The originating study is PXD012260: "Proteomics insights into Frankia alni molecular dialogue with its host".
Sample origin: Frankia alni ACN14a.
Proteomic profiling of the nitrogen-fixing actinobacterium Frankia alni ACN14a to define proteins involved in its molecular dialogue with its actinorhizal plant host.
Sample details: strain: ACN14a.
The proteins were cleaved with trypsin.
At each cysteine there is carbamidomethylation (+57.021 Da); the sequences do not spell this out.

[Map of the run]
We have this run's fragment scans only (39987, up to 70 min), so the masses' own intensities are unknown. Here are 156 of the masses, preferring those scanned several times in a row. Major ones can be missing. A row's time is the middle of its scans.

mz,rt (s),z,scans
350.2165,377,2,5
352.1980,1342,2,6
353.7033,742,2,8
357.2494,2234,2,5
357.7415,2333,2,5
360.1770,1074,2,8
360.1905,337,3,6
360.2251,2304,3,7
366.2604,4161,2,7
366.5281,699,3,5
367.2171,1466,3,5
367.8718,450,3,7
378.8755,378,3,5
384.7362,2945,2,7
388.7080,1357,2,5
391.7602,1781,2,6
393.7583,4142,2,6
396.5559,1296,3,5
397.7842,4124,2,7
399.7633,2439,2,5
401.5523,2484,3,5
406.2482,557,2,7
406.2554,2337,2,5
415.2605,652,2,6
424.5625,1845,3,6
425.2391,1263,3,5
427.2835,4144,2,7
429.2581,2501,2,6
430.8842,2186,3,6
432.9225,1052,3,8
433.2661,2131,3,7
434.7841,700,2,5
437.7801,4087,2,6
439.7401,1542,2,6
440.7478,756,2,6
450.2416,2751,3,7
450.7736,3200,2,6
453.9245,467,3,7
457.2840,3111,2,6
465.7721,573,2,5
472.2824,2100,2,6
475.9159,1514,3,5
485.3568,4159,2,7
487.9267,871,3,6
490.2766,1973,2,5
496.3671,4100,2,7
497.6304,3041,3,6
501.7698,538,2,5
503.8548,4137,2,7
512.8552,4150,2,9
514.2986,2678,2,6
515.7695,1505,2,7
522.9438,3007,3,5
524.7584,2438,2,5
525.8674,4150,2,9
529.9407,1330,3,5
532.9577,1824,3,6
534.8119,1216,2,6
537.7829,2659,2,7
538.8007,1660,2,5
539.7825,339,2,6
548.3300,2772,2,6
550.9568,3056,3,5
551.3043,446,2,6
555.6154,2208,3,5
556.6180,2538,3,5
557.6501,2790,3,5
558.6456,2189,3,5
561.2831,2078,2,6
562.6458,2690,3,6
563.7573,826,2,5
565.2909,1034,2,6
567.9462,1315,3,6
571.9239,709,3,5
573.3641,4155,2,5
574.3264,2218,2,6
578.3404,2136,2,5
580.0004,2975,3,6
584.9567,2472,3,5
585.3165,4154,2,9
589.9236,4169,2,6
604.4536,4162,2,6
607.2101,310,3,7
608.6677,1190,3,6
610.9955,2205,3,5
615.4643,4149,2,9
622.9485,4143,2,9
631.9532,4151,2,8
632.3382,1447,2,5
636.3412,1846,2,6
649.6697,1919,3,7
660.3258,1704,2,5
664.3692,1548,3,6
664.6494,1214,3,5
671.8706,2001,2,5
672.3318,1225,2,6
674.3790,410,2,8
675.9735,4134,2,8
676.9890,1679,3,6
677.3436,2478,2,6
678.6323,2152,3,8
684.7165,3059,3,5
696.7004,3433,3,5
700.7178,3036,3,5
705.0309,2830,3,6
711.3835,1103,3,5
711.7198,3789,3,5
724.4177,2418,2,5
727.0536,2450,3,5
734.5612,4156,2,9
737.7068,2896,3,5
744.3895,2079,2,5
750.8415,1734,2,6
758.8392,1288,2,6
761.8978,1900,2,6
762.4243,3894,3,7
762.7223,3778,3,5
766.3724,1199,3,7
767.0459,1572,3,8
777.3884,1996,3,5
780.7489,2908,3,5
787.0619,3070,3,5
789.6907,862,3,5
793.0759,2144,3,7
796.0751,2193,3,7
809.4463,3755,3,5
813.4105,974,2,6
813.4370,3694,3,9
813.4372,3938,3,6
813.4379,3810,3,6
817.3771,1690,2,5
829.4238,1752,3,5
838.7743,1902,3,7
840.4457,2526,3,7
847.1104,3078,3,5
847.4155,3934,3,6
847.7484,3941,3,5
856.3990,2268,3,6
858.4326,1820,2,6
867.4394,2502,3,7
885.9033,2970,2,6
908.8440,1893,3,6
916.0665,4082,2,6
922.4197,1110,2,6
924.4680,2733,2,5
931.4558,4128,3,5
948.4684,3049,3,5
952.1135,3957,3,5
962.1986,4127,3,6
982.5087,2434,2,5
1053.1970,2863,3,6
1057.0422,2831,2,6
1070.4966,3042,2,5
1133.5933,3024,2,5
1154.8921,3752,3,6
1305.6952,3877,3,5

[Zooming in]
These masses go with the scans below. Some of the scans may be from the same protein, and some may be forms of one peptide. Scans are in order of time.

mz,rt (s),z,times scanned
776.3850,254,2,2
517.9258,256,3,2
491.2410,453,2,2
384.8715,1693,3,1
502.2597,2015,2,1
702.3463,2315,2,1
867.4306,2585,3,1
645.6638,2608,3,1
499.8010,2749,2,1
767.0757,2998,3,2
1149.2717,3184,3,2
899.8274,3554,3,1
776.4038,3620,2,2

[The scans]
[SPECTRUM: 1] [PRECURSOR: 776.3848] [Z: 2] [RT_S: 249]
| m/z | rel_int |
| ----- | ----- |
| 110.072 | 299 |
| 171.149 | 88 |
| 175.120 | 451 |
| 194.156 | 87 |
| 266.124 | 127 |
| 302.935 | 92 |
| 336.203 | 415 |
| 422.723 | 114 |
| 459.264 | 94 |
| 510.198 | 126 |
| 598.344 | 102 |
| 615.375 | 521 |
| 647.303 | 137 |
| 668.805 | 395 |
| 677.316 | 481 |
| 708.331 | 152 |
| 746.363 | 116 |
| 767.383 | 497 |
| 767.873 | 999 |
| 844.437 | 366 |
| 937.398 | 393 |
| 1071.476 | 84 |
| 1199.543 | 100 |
Likeliest peptide: VVHQEDNDRQGVR
Estimated confidence: high
Source protein: VOC domain-containing protein (FRAAL4275, Q0RHV6)
Fragment matches:
110.072 immonium H
171.149 a2
175.120 y1
266.124 int HQ
336.203 b3
422.723 y7 2+
459.264 y4
598.344 y5-NH3
615.375 y5
668.805 y11-NH3 2+
677.316 y11 2+
708.331 b6
767.383 precursor-H2O 2+
767.873 precursor-NH3 2+
844.437 y7
937.398 b8
1071.476 y9-NH3
1199.543 y10-NH3

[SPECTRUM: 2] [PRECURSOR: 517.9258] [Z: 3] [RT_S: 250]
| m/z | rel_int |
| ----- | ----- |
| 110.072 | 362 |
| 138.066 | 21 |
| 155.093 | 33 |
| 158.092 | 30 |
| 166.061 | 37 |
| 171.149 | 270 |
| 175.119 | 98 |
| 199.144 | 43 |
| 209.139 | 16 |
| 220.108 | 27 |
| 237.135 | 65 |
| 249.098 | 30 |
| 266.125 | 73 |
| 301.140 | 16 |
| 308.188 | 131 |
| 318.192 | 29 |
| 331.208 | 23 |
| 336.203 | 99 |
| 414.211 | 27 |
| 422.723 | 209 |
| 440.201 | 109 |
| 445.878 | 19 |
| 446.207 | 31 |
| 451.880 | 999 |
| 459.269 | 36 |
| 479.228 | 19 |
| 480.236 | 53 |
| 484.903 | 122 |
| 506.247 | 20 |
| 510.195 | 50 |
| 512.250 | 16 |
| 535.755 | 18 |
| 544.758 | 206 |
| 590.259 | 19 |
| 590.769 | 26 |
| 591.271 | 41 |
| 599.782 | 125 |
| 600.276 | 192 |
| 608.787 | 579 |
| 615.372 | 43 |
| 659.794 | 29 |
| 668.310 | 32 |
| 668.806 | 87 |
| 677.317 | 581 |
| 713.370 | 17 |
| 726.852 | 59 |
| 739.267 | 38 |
Same neutral mass as scan 1, in a different charge state and at about the same time. The peaks in common include that scan's b3, y1, y4, y5, y7 2+ and y11 2+.
Likeliest peptide: VVHQEDNDRQGVR
Estimated confidence: high
Source protein: VOC domain-containing protein (FRAAL4275, Q0RHV6)
Fragment matches:
110.072 immonium H
158.092 y1-NH3
171.149 a2
175.119 y1
199.144 b2
209.139 int VH-CO
237.135 int VH
266.125 int HQ
308.188 y5 2+
318.192 b3-H2O
331.208 y3
336.203 b3
414.211 y7-NH3 2+
422.723 y7 2+
451.880 y11 3+
459.269 y4
480.236 y8 2+
484.903 y12 3+
510.195 int HQED
512.250 precursor-NH3 3+
535.755 y9-H2O 2+
544.758 y9 2+
599.782 y10-H2O 2+
600.276 y10-NH3 2+
608.787 y10 2+
615.372 y5
668.310 y11-H2O 2+
668.806 y11-NH3 2+
677.317 y11 2+
713.370 y6-NH3
726.852 y12 2+

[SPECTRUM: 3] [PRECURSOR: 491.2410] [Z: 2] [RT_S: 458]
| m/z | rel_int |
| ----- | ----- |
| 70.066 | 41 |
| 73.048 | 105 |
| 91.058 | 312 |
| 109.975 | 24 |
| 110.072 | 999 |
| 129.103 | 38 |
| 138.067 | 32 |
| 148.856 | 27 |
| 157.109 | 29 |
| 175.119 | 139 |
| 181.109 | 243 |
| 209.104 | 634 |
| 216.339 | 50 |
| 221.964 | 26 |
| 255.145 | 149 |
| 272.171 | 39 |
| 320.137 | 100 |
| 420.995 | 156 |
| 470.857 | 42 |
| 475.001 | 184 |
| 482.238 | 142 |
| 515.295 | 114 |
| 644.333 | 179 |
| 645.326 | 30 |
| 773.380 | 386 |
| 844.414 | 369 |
Likeliest peptide: HAEESGVPR
Estimated confidence: high
Source protein: Adenylate cyclase (FRAAL0057, Q0RUJ9)
Fragment matches:
70.066 immonium P
110.072 immonium H
157.109 y1-H2O
175.119 y1
181.109 a2
209.104 b2
255.145 y2-NH3
272.171 y2
320.137 b3-H2O
482.238 precursor-H2O 2+
515.295 y5
644.333 y6
773.380 y7
844.414 y8

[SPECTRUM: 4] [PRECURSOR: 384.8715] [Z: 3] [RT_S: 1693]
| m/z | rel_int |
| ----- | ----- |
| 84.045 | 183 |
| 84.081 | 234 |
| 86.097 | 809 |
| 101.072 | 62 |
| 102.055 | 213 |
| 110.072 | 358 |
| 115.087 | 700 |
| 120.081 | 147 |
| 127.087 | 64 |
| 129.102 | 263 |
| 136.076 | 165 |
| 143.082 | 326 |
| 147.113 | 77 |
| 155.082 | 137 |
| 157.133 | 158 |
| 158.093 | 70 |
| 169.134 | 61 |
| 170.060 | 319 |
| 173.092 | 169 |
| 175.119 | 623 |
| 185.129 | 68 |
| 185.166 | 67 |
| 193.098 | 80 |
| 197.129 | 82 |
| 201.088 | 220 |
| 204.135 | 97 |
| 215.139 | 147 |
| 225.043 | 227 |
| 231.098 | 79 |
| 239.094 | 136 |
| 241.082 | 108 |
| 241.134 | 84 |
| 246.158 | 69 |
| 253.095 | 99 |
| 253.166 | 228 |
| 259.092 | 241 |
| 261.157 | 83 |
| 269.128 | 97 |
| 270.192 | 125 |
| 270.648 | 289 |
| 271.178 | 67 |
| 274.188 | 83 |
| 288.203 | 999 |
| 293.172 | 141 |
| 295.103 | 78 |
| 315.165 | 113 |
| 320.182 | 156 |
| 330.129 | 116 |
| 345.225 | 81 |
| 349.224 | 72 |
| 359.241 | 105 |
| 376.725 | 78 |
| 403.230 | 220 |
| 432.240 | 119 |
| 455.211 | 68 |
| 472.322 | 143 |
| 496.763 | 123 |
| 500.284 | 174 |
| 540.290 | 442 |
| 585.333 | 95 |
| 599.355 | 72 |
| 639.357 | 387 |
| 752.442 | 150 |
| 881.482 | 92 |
Likeliest peptide: AAEEIVHDLR
Estimated confidence: high
Source protein: Adenylate cyclase (FRAAL0057, Q0RUJ9)
Fragment matches:
84.045 immonium E-H2O
86.097 immonium L/I
102.055 immonium E
110.072 immonium H
115.087 a2
143.082 b2
158.093 y1-NH3
173.092 int AE-CO
175.119 y1
201.088 int AE
231.098 int EE-CO
241.082 int EE-H2O
253.095 int HD
259.092 int EE
270.192 y2-H2O
270.648 y4 2+
271.178 y2-NH3
288.203 y2
320.182 y5 2+
330.129 int AEE
376.725 y6 2+
403.230 y3
432.240 y7-H2O 2+
496.763 y8-H2O 2+
540.290 y4
639.357 y5
752.442 y6
881.482 y7

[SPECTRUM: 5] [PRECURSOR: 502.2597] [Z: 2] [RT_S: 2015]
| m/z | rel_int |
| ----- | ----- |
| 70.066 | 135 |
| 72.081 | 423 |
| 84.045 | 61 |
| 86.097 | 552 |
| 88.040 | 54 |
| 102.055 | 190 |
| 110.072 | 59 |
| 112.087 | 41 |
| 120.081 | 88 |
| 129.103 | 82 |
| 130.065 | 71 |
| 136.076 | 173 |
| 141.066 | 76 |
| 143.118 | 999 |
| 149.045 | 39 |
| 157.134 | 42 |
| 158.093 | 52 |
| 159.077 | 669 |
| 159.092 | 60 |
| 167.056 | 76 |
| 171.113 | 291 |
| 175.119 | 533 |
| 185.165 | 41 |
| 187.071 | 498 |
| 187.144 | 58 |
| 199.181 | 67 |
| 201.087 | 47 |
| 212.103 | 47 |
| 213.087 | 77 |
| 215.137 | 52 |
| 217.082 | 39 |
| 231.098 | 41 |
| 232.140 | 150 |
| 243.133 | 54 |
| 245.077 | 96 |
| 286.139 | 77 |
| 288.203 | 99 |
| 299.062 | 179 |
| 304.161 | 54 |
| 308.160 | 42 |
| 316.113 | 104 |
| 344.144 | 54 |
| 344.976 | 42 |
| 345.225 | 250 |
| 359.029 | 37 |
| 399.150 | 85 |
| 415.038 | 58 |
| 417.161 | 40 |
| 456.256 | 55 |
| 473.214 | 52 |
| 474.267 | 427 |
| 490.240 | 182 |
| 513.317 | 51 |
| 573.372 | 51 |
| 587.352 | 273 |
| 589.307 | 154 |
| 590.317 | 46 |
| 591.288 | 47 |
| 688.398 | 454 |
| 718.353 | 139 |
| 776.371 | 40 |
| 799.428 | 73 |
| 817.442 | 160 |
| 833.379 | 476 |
Likeliest peptide: DAETIELGR
Estimated confidence: fairly high
Source protein: Adenylate cyclase (FRAAL0057, Q0RUJ9)
Fragment matches:
84.045 immonium E-H2O
86.097 immonium L/I
88.040 a1
102.055 immonium E
112.087 immonium R-NH3
143.118 int LG-CO
158.093 y1-NH3
159.077 a2
171.113 int LG
175.119 y1
187.071 b2
201.087 int AE
213.087 int ET-H2O
231.098 int ET
232.140 y2
243.133 int IE
316.113 b3
345.225 y3
399.150 b4-H2O
417.161 b4
456.256 y4-H2O
474.267 y4
587.352 y5
688.398 y6
799.428 y7-H2O
817.442 y7

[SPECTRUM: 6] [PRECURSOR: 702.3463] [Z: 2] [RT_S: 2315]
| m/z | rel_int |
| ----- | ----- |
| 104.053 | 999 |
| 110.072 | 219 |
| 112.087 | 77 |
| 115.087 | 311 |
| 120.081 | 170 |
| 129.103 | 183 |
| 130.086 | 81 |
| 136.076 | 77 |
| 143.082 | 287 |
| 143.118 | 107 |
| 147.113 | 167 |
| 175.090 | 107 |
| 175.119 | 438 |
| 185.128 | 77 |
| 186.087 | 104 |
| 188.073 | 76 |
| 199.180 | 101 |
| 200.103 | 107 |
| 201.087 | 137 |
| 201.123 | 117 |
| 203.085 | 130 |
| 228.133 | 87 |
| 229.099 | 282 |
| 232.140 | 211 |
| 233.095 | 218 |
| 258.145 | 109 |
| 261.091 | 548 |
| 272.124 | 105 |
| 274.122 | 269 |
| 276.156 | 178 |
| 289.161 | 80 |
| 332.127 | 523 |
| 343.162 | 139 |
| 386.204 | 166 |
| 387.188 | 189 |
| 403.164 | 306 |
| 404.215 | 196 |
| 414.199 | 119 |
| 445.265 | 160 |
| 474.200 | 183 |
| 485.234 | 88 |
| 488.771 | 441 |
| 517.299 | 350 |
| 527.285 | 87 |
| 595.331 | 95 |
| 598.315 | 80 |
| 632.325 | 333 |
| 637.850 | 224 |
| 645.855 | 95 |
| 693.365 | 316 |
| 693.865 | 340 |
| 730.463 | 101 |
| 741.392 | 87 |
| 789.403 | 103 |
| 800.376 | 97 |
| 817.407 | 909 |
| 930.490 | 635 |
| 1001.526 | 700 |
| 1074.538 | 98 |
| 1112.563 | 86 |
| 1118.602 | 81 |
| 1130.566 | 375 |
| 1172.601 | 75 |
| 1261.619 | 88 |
Likeliest peptide: AAMEALNADLQEK
Estimated confidence: high
Source protein: Adenylate cyclase (FRAAL0057, Q0RUJ9)
Fragment matches:
104.053 immonium M
115.087 a2
129.103 y1-H2O
130.086 y1-NH3
143.082 b2
147.113 y1
175.090 int AM-CO
185.128 int AL
186.087 int NA
201.087 int EA
203.085 int AM
228.133 int LN
233.095 int ME-CO
258.145 y2-H2O
261.091 int ME
274.122 b3
276.156 y2
332.127 int AME
386.204 y3-H2O
387.188 y3-NH3
403.164 b4
404.215 y3
414.199 int LNAD
474.200 b5
517.299 y4
632.325 y5
800.376 y7-NH3
817.407 y7
930.490 y8
1001.526 y9
1112.563 y10-H2O
1130.566 y10
1261.619 y11

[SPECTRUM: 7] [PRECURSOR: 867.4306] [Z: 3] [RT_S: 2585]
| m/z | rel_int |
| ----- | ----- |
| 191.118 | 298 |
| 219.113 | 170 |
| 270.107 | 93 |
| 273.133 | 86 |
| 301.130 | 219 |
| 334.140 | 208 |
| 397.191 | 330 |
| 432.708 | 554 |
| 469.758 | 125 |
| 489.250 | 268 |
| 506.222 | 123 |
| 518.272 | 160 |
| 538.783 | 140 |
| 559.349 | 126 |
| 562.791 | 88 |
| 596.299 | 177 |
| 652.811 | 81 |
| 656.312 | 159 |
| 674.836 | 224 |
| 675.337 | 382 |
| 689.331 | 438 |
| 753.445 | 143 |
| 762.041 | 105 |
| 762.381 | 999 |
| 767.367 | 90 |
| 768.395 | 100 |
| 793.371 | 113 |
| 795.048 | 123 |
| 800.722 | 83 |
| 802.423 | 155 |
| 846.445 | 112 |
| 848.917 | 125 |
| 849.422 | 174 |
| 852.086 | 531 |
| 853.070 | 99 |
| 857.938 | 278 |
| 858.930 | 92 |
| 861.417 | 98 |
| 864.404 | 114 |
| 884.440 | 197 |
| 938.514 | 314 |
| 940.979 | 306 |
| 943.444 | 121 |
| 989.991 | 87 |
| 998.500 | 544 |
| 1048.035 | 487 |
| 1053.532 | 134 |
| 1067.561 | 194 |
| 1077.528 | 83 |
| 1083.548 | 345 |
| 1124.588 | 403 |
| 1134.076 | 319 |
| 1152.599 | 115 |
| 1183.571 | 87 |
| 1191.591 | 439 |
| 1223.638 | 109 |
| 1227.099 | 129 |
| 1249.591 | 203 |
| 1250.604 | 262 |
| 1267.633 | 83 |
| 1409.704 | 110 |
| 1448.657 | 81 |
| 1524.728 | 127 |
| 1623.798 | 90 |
Likeliest peptide: FADTAVDLAGRTDDVDGQGHALLSR
Estimated confidence: high
Source protein: Adenylate cyclase (FRAAL0057, Q0RUJ9)
Fragment matches:
191.118 a2
219.113 b2
334.140 b3
469.758 y9 2+
506.222 b5
518.272 y10-H2O 2+
559.349 y5
753.445 y7
848.917 y16 2+
849.422 y16 2+ iso1
861.417 precursor-H2O 3+
884.440 y17 2+
938.514 y9
940.979 y18 2+
943.444 b10-H2O
989.991 y19-NH3 2+
998.500 y19 2+
1048.035 y20 2+
1053.532 y10
1083.548 y21 2+
1134.076 y22 2+
1152.599 y11
1191.591 y23 2+
1227.099 y24 2+
1250.604 y12-NH3
1267.633 y12
1448.657 b14
Looks chimeric with: HYQGAVHALVDGEVGPTTWNHLAK, 3+, precursor 867.44. Ions: b2 301.130, b6 656.312, b7 793.371, b8 864.404, y9 1067.561, y10 1124.588, y13 1409.704, y15 1623.798

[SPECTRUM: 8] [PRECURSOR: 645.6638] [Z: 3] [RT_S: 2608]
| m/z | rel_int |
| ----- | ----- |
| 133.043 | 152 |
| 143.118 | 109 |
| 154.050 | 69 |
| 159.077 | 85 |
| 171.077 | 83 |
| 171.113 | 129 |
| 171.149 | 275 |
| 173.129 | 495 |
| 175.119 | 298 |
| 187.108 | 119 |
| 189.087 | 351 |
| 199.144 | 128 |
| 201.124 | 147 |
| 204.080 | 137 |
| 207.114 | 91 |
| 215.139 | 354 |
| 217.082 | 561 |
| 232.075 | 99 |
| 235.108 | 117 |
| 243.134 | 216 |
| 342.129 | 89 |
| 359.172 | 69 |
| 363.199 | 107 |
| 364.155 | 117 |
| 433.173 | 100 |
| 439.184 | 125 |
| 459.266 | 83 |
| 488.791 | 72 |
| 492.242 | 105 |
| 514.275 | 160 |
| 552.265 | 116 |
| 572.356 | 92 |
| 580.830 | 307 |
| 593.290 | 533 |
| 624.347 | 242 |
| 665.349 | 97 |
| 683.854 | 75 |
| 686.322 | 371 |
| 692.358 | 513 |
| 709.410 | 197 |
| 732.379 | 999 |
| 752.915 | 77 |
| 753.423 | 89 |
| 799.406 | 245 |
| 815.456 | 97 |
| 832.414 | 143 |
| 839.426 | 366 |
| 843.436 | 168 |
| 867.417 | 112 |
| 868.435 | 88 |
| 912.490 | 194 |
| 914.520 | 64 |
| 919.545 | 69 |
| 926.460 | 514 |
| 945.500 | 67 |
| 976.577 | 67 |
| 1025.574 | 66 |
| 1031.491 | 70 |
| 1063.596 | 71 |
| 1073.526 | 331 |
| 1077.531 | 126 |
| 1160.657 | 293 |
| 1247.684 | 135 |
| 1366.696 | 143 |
Likeliest peptide: LESAAPPDEILIGDTTHR
Estimated confidence: high
Source protein: Adenylate cyclase (FRAAL0057, Q0RUJ9)
Fragment matches:
175.119 y1
207.114 y3 2+
215.139 a2
243.134 b2
342.129 int PDE
439.184 int PPDE
514.275 y4
552.265 int PPDEI
665.349 int PPDEIL
683.854 y12 2+
686.322 y6
732.379 y13 2+
799.406 y7
912.490 y8
1025.574 y9
1366.696 y12

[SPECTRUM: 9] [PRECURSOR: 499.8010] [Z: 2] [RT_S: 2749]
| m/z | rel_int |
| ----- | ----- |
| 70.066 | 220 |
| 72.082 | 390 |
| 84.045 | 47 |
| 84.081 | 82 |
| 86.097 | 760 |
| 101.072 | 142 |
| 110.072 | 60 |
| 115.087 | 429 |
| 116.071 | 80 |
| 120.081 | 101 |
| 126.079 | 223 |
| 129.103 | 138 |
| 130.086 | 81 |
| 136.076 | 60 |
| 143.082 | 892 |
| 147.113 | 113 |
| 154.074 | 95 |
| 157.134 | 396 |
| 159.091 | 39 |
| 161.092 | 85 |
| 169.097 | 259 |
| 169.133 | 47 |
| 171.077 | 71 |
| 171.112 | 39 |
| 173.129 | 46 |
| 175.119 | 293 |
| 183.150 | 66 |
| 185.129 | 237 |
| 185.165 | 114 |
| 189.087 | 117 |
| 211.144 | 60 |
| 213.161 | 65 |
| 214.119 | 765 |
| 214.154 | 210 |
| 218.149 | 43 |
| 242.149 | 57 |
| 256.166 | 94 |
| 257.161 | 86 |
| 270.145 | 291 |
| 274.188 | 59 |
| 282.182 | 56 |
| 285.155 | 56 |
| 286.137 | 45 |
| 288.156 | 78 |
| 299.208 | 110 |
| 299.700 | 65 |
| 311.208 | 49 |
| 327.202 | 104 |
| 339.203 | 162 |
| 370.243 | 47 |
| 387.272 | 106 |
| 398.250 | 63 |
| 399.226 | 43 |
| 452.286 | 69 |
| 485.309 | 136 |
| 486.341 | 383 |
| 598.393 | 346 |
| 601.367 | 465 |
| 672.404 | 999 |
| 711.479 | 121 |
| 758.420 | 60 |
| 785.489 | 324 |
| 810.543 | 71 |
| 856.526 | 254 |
Likeliest peptide: AAALADVLVR
Estimated confidence: high
Source protein: Adenylate cyclase (FRAAL0057, Q0RUJ9)
Fragment matches:
72.082 immonium V
86.097 immonium L/I
115.087 a2
143.082 b2
157.134 int AL-CO
175.119 y1
185.129 int AL
185.165 int VL-CO
213.161 int VL
214.119 b3
256.166 int AAL
257.161 y2-NH3
274.188 y2
299.208 a4
327.202 b4
370.243 y3-NH3
387.272 y3
399.226 int LADV
486.341 y4
601.367 y5
672.404 y6
785.489 y7
856.526 y8

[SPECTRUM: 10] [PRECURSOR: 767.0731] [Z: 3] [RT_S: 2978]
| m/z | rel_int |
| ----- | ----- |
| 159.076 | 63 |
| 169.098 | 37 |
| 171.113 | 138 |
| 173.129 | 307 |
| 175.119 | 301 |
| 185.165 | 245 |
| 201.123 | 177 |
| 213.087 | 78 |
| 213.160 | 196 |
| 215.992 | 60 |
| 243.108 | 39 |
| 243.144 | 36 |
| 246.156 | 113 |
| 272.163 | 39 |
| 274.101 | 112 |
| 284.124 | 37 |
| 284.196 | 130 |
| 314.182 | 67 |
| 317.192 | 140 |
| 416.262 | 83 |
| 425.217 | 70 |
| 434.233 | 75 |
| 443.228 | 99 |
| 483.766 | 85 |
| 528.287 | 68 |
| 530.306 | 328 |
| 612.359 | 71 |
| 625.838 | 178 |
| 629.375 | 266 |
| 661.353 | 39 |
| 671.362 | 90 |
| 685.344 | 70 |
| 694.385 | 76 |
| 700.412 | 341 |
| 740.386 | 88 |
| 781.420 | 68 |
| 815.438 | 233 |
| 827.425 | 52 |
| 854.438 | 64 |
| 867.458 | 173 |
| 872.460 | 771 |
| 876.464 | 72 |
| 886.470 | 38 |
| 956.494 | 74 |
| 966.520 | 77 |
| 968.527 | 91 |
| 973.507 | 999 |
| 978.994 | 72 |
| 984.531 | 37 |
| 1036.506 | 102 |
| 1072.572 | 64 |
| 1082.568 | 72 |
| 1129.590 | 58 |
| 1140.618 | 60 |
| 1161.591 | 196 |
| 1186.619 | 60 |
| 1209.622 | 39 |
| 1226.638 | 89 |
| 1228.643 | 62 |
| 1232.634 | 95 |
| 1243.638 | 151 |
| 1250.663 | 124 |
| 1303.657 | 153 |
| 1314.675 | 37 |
Likeliest peptide: IGINTGEVTVAGGGVTGDAVNVAAR picked at isotope +1
Estimated confidence: high
Source protein: Adenylate cyclase (FRAAL0057, Q0RUJ9)
Fragment matches:
159.076 int TG
171.113 b2
173.129 int VT-CO
175.119 y1
201.123 int VT
243.108 int AGGG
246.156 y2
272.163 int TVA
274.101 int TGD
284.196 b3
317.192 y3
416.262 y4
530.306 y5
629.375 y6
685.344 b7
700.412 y7
815.438 y8
867.458 b9-H2O
872.460 y9
966.520 b10-H2O
973.507 y10
984.531 b10
1072.572 y11
1129.590 y12
1186.619 y13
1209.622 b14-NH3
1226.638 b14
1243.638 y14
1314.675 y15

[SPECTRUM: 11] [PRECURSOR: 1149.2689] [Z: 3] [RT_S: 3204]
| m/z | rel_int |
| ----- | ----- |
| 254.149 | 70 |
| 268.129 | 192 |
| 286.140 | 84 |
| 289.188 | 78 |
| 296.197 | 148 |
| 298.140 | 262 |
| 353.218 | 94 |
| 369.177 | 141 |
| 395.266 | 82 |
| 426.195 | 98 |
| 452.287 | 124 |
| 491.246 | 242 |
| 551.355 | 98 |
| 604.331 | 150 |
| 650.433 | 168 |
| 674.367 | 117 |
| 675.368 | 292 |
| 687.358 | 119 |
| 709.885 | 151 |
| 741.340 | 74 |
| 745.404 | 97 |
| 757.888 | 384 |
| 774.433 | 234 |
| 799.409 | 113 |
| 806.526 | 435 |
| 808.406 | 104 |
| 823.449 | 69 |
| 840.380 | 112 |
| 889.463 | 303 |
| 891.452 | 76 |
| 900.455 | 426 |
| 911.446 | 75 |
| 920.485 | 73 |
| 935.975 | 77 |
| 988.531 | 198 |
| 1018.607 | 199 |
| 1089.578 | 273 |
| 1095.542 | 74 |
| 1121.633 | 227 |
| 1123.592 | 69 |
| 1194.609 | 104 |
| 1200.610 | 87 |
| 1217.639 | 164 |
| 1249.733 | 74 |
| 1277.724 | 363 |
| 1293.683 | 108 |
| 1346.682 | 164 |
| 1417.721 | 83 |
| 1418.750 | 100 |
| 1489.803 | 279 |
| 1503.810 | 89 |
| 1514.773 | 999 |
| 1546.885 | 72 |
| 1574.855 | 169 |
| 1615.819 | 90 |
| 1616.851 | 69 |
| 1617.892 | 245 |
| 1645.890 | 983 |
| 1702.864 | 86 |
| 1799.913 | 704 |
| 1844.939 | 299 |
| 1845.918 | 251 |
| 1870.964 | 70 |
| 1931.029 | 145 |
Likeliest peptide: unassigned

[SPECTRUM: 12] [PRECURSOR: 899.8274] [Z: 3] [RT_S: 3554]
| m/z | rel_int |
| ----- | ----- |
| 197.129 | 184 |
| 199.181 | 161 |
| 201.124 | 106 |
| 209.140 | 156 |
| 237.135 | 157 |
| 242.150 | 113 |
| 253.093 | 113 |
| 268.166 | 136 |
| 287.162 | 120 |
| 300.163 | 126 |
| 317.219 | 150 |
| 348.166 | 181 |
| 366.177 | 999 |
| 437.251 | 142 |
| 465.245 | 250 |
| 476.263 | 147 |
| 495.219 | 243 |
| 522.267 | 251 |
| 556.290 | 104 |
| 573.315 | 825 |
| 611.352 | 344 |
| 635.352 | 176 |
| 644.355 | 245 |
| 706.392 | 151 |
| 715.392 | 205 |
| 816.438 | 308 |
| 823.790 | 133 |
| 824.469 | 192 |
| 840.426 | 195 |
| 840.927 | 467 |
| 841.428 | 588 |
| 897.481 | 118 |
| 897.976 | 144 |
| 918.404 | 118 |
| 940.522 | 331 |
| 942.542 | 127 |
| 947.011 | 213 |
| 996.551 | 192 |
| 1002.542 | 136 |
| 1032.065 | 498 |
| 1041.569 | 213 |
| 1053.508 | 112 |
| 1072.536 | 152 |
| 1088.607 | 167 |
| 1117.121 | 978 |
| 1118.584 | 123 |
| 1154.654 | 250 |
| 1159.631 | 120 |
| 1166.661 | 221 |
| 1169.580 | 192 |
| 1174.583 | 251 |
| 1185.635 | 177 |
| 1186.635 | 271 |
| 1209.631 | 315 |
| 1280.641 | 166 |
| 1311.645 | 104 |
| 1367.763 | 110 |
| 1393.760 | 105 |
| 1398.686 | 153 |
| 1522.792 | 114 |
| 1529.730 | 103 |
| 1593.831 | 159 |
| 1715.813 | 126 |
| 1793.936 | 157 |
Likeliest peptide: IDHVGIAVVSLAEAIPRYEEAFGLK
Estimated confidence: high
Source protein: VOC domain-containing protein (FRAAL4275, Q0RHV6)
Fragment matches:
201.124 a2
242.150 int GIA
268.166 y5 2+
317.219 y3
348.166 b3-H2O
366.177 b3
437.251 a4
465.245 b4
522.267 b5
635.352 b6
706.392 b7
823.790 y23 3+
897.481 y16 2+
897.976 y16 2+ iso1
947.011 y17 2+
996.551 y18 2+
1032.065 y19 2+
1088.607 y20 2+
1117.121 y21 2+
1166.661 y22 2+
1209.631 y10
1393.760 y12
1522.792 y13
1593.831 y14
1793.936 y16
Looks chimeric with: YGLVNVLTPVGEALAGAR, 2+, precursor 900.51. Ions: y10 940.522, y11 1041.569, y12 1154.654, y14 1367.763

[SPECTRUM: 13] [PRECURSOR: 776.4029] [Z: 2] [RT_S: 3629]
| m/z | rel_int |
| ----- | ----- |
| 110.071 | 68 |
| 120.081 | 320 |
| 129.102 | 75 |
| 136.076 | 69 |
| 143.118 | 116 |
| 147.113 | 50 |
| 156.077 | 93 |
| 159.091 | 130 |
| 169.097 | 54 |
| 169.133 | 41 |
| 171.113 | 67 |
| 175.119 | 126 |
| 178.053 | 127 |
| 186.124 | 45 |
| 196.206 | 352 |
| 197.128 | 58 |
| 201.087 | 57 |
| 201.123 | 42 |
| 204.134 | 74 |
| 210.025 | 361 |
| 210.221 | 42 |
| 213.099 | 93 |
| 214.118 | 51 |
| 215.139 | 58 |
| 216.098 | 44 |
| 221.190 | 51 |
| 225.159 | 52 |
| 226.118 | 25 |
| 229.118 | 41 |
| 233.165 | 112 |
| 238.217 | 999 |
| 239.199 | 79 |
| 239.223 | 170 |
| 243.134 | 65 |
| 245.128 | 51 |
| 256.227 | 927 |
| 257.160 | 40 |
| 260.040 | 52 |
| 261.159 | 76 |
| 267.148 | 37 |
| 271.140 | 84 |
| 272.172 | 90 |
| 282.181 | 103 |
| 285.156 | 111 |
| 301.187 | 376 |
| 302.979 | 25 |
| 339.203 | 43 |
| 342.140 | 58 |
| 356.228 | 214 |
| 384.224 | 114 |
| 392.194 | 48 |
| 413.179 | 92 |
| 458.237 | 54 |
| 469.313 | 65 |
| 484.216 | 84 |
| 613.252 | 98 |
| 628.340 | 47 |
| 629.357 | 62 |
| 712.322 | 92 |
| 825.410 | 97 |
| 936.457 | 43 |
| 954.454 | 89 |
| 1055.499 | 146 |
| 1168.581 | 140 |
Likeliest peptide: GLGGVLTELVEAAEGH
Estimated confidence: high
Source protein: VOC domain-containing protein (FRAAL4275, Q0RHV6)
Fragment matches:
110.071 immonium H
143.118 a2
156.077 y1
171.113 b2
213.099 y2
214.118 int GGV
257.160 a4
267.148 b4-H2O
285.156 b4
342.140 y3
356.228 a5
384.224 b5
413.179 y4
484.216 y5
613.252 y6
712.322 y7
825.410 y8
954.454 y9
1055.499 y10
1168.581 y11

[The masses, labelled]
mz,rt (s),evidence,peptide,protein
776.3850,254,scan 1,VVHQEDNDRQGVR,VOC domain-containing protein (Q0RHV6)
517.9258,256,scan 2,VVHQEDNDRQGVR,VOC domain-containing protein (Q0RHV6)
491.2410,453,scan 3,HAEESGVPR,Adenylate cyclase (Q0RUJ9)
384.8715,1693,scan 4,AAEEIVHDLR,Adenylate cyclase (Q0RUJ9)
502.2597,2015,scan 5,DAETIELGR,Adenylate cyclase (Q0RUJ9)
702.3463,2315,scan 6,AAMEALNADLQEK,Adenylate cyclase (Q0RUJ9)
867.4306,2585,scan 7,FADTAVDLAGRTDDVDGQGHALLSR,Adenylate cyclase (Q0RUJ9)
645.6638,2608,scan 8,LESAAPPDEILIGDTTHR,Adenylate cyclase (Q0RUJ9)
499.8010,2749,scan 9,AAALADVLVR,Adenylate cyclase (Q0RUJ9)
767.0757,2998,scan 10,IGINTGEVTVAGGGVTGDAVNVAAR picked at isotope +1,Adenylate cyclase (Q0RUJ9)
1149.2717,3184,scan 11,not assigned,-
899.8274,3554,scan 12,IDHVGIAVVSLAEAIPRYEEAFGLK,VOC domain-containing protein (Q0RHV6)
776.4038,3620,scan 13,GLGGVLTELVEAAEGH,VOC domain-containing protein (Q0RHV6)

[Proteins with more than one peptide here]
- Scans 1, 2, 12 and 13: 3 peptides of VOC domain-containing protein (FRAAL4275, Q0RHV6). These scans cover residues 5-42 and 126-141 of its 141 residues.
- Scans 3, 4, 5, 6, 7, 8, 9 and 10: 8 peptides of Adenylate cyclase (FRAAL0057, Q0RUJ9). These scans cover residues 113-125, 134-176, 640-648, 800-808, 875-884, 934-943 and 992-1016 of its 1067 residues.